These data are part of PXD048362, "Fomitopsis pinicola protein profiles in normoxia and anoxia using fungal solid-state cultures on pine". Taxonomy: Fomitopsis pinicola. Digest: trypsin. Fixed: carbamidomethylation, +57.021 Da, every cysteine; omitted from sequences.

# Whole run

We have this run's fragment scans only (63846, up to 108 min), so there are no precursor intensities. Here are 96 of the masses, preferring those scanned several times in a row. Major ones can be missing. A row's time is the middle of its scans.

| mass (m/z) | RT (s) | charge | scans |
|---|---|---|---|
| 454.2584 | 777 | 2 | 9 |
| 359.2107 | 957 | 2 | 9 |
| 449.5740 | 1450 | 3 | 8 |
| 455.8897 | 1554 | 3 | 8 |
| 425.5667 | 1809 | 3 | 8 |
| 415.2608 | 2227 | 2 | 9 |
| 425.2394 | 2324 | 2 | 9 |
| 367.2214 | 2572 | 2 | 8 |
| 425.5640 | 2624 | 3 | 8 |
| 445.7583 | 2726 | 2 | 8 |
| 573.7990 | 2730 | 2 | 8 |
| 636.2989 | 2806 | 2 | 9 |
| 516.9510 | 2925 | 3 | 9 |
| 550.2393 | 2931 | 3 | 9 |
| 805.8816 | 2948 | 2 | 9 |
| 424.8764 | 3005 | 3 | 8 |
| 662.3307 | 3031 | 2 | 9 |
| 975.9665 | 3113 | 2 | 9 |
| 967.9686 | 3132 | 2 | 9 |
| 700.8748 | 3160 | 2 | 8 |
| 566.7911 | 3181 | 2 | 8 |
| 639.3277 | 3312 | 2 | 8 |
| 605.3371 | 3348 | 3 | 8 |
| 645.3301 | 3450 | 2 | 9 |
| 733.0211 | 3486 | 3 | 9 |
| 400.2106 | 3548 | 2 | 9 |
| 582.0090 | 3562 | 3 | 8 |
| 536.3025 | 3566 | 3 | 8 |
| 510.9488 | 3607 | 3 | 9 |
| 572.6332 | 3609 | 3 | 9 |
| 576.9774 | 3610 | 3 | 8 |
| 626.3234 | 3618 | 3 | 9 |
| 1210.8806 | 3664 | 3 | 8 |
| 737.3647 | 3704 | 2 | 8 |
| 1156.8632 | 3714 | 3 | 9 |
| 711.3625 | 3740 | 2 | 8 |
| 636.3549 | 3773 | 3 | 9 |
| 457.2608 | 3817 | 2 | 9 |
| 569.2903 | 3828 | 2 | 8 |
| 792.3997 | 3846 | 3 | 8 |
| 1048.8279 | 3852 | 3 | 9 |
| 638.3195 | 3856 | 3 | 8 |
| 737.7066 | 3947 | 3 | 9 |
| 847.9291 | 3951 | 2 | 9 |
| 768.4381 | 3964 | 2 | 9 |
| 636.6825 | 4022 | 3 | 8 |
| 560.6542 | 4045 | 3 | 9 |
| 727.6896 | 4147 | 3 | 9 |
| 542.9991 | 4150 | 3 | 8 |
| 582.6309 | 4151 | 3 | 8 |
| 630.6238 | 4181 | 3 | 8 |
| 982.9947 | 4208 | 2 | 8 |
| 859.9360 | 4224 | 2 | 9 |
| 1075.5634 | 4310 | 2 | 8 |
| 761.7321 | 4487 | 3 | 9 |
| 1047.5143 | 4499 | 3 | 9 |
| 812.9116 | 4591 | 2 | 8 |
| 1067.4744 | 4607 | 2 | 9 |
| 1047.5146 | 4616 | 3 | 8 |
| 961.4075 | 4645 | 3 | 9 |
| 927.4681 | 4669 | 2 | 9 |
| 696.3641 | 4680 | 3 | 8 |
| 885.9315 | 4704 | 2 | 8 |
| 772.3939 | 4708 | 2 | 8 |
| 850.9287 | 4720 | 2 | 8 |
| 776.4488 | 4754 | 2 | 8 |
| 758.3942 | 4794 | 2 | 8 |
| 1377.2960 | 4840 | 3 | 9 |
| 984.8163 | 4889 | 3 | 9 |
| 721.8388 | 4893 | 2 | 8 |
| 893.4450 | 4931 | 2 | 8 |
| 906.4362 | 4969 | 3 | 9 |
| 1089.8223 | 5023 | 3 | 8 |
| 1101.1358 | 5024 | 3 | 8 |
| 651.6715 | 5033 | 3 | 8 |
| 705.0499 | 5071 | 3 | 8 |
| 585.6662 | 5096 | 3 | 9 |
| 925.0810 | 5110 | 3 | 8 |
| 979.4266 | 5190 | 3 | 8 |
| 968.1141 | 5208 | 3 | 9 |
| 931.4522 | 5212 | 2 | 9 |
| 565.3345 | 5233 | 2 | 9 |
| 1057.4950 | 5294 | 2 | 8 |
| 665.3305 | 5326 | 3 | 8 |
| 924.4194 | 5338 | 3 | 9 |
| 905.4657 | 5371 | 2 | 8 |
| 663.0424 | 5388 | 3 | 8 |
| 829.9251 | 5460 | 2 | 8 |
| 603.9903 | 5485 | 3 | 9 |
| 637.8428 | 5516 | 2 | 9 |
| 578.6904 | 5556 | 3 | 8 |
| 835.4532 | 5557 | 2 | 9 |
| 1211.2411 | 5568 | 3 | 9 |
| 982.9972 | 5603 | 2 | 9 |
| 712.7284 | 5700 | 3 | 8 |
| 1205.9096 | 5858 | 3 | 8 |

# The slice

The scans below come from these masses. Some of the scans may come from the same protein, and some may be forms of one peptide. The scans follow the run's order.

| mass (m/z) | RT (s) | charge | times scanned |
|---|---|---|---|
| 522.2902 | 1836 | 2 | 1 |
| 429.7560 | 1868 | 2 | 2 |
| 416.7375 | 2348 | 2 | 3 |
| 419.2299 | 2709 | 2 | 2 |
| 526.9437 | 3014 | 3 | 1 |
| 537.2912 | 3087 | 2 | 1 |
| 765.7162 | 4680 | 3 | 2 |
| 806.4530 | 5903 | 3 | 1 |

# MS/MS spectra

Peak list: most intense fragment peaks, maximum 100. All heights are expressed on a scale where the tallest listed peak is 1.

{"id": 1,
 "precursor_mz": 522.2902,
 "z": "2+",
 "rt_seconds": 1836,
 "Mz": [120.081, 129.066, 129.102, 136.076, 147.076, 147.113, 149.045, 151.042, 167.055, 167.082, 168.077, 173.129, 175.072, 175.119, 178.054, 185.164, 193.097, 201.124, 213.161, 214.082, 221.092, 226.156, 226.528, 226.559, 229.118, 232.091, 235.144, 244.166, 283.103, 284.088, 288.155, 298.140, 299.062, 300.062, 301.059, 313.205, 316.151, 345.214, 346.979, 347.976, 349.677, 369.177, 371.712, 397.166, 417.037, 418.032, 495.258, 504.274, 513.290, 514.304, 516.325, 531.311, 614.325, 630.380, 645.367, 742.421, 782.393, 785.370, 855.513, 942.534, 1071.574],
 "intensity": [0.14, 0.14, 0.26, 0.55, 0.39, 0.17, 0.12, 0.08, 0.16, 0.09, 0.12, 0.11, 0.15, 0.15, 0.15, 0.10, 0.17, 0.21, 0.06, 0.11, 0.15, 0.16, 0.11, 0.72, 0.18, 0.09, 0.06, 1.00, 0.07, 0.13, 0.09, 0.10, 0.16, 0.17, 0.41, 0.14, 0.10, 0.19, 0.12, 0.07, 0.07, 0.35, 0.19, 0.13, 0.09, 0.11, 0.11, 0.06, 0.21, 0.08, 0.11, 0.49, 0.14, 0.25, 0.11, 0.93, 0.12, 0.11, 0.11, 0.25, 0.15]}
Peptide matches:
1) QGDLVSVTPK (0.99)
What each peak is: 129.102 (y1-H2O); 147.113 (y1); 168.077 (b2-H2O); 226.156 (y2-H2O); 244.166 (y2); 283.103 (b3-H2O); 284.088 (b3-NH3); 288.155 (int. SVT); 345.214 (y3); 397.166 (b4-NH3); 495.258 (b5-H2O); 513.290 (precursor-H2O++); 531.311 (y5); 630.380 (y6); 782.393 (b8-H2O)

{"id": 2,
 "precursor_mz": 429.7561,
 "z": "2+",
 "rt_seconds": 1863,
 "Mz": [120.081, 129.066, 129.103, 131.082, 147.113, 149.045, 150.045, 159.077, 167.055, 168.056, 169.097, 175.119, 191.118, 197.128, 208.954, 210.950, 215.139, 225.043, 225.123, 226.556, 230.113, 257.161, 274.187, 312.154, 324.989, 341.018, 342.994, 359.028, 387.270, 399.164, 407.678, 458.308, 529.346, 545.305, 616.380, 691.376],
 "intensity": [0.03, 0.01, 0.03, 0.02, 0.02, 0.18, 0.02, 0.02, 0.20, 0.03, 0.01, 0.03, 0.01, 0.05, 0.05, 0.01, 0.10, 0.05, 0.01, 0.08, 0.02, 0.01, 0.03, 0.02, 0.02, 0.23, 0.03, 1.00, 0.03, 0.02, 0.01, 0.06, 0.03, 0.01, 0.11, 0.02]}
Peptide matches:
1) EISAAIVR (0.99)
What each peak is: 175.119 (y1); 215.139 (a2); 225.123 (b2-H2O); 257.161 (y2-NH3); 274.187 (y2); 312.154 (b3-H2O); 387.270 (y3); 458.308 (y4); 529.346 (y5); 616.380 (y6)

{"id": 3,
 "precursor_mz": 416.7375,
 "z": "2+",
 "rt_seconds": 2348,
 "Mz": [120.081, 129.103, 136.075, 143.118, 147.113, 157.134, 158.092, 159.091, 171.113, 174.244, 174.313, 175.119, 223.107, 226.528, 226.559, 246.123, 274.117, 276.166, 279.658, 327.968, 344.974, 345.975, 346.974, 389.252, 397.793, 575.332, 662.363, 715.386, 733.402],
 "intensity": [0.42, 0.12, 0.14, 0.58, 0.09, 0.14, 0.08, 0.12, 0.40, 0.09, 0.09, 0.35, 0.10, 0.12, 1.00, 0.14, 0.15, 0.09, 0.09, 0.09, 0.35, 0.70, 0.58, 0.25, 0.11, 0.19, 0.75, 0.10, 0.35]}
Peptide matches:
1) VASWLTR (0.99)
What each peak is: 143.118 (a2); 158.092 (y1-NH3); 159.091 (imm. W); 171.113 (b2); 175.119 (y1); 246.123 (int. SW-CO); 274.117 (int. SW); 276.166 (y2); 279.658 (y4-NH3++); 389.252 (y3); 575.332 (y4); 662.363 (y5); 715.386 (y6-H2O); 733.402 (y6)

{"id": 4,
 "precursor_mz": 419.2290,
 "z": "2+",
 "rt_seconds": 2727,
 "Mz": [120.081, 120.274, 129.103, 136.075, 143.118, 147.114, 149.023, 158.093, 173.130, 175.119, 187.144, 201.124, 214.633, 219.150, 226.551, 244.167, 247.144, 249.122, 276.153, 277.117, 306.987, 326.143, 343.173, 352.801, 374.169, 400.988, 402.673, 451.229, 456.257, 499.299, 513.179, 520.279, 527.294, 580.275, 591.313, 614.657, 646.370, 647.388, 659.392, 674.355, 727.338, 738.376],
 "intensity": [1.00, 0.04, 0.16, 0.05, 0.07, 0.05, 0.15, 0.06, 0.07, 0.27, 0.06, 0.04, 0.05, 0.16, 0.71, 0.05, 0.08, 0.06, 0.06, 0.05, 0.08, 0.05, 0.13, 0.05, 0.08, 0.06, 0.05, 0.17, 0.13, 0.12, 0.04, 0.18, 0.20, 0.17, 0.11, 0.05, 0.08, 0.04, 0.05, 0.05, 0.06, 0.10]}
Peptide matches:
1) VFAPFEK (0.95)
What each peak is: 120.081 (imm. F); 129.103 (y1-H2O); 147.114 (y1); 219.150 (a2); 247.144 (b2); 276.153 (y2); 374.169 (int. PFE); 520.279 (y4); 591.313 (y5); 738.376 (y6)
Probably co-isolated: ARDLAFEFER (3+), giving 175.119 (y1); 343.173 (b3); 451.229 (y3); 456.257 (b4); 527.294 (b5); 580.275 (y4); 727.338 (y5)

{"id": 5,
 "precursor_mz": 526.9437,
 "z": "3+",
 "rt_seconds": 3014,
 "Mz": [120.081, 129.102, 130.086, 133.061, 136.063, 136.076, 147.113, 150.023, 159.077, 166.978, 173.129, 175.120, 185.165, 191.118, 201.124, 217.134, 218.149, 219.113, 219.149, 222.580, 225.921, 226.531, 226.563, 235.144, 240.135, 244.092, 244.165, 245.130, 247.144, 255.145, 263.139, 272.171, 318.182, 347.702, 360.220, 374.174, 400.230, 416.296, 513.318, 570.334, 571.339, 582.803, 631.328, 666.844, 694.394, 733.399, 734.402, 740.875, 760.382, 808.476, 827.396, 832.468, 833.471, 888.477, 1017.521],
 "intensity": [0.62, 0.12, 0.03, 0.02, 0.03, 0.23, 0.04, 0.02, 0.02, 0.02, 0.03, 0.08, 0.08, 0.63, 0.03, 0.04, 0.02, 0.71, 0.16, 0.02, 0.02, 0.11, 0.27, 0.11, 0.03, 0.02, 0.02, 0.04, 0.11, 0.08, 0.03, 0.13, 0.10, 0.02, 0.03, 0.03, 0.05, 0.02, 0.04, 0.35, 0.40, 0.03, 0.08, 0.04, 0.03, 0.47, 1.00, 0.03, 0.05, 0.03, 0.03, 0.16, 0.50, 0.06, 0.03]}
Compared with scan 4, the neutral mass is about 741.37 Da heavier. Shared peaks include scan 4's b2 and y1. Shifted by that mass: that scan's y2 to 1017.521 (y10 here).
Peptide matches:
1) VFAPFEKVDADAAAK (0.99)
What each peak is: 120.081 (imm. F); 129.102 (y1-H2O); 130.086 (y1-NH3); 147.113 (y1); 201.124 (y2-NH3); 218.149 (y2); 219.149 (a2); 247.144 (b2); 318.182 (b3); 360.220 (y4); 582.803 (y11++); 631.328 (y12++); 666.844 (y13++); 760.382 (y8); 888.477 (y9); 1017.521 (y10)
Probably co-isolated: AFVYGLQPR (2+), giving 175.120 (y1); 219.113 (b2); 272.171 (y2); 400.230 (y3); 513.318 (y4); 570.334 (y5); 733.399 (y6); 832.468 (y7)

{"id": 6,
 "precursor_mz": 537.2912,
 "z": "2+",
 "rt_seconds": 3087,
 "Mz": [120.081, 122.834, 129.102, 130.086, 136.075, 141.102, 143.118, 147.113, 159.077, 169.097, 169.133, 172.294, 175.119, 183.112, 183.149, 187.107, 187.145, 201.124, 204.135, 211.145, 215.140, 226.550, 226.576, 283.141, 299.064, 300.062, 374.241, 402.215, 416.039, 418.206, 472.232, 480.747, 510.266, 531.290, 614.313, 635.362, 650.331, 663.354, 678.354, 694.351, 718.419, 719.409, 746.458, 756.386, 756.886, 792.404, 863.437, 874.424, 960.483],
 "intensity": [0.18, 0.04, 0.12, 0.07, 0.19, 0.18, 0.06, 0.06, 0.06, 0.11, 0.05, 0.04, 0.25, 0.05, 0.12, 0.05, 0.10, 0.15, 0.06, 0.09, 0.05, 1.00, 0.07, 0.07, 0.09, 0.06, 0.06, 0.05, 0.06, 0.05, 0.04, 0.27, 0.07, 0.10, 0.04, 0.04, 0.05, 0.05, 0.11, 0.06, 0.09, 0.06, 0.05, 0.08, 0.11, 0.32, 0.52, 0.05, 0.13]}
Peptide matches:
1) LPANFLQDR (0.99)
What each peak is: 120.081 (imm. F); 175.119 (y1); 183.149 (a2); 211.145 (b2); 283.141 (int. PAN); 418.206 (y3); 472.232 (y8-NH3++); 480.747 (y8++); 531.290 (y4); 678.354 (y5); 792.404 (y6); 863.437 (y7); 960.483 (y8)

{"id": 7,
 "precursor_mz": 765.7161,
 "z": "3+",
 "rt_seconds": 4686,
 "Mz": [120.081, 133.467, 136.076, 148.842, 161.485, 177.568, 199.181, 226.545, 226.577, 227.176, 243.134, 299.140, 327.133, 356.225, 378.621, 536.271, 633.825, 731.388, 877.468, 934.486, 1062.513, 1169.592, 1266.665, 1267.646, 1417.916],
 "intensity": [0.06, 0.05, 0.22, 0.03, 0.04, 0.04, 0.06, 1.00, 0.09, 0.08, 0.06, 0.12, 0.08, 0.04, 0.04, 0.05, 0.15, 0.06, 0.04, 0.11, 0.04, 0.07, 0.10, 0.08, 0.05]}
Peptide matches:
1) YYLEAELFPPATNHLPYEK (0.60)
2) another sequence or form (0.40)
What each peak is: 120.081 (imm. F); 136.076 (imm. Y); 299.140 (a2); 327.133 (b2); 536.271 (y4); 633.825 (y11++); 1169.592 (y10)

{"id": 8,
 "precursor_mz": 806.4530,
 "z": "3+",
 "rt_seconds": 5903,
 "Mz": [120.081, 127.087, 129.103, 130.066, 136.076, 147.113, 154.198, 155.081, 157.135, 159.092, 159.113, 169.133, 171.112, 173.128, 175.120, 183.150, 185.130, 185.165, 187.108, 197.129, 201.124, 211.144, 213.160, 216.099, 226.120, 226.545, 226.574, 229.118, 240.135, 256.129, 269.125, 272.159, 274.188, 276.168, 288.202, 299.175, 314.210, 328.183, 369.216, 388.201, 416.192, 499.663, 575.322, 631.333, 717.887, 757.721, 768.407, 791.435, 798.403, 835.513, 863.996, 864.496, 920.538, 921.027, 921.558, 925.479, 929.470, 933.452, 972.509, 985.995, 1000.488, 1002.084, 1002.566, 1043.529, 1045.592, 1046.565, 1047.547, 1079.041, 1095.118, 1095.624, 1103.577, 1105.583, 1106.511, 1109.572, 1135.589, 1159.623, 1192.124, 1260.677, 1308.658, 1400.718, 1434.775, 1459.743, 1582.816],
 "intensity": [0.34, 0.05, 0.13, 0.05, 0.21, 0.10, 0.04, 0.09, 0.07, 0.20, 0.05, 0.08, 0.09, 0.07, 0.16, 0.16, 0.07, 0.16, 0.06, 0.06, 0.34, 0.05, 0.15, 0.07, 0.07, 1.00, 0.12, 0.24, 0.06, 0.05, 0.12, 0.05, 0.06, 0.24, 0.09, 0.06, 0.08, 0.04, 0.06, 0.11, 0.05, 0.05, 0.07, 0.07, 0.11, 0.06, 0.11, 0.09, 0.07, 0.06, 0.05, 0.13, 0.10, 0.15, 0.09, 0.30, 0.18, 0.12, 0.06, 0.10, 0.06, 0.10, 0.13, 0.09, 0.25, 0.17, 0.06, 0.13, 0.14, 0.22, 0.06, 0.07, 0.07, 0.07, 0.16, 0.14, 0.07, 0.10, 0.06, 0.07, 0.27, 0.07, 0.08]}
Peptide matches:
1) VEVSYILPRPELADLLGITYR (0.90)
What each peak is: 136.076 (imm. Y); 175.120 (y1); 201.124 (a2); 229.118 (b2); 328.183 (b3); 835.513 (y7); 863.996 (y15++); 920.538 (y16++); 1002.084 (y17++); 1045.592 (y18++); 1095.118 (y19++); 1095.624 (y19++ M+1); 1159.623 (y20++); 1582.816 (b14)

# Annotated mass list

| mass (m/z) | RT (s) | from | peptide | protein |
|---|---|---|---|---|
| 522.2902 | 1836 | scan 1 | QGDLVSVTPK | GST N-terminal domain-containing protein (S8FZQ2) |
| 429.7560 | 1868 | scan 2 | EISAAIVR | Carbohydrate esterase family 16 protein (S8FBG1) |
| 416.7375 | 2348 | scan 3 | VASWLTR | GST N-terminal domain-containing protein (S8FZQ2) |
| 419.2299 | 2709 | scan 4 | VFAPFEK | GST N-terminal domain-containing protein (S8FZQ2) |
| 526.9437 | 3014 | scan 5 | VFAPFEKVDADAAAK | GST N-terminal domain-containing protein (S8FZQ2) |
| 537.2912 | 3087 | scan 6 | LPANFLQDR | GST N-terminal domain-containing protein (S8FZQ2) |
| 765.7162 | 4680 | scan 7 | YYLEAELFPPATNHLPYEK (uncertain) | GST N-terminal domain-containing protein (S8FZQ2), if the peptide is right |
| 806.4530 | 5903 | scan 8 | VEVSYILPRPELADLLGITYR | GST N-terminal domain-containing protein (S8FZQ2) |

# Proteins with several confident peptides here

- Scans 1, 3, 4, 5, 6 and 8: 6 peptides of GST N-terminal domain-containing protein (FOMPIDRAFT_1035256, S8FZQ2, Fomitopsis schrenkii). These scans cover residues 37-57, 137-145, 199-205, 215-229 and 256-265 of its 315 residues. Scan 7 may belong here too.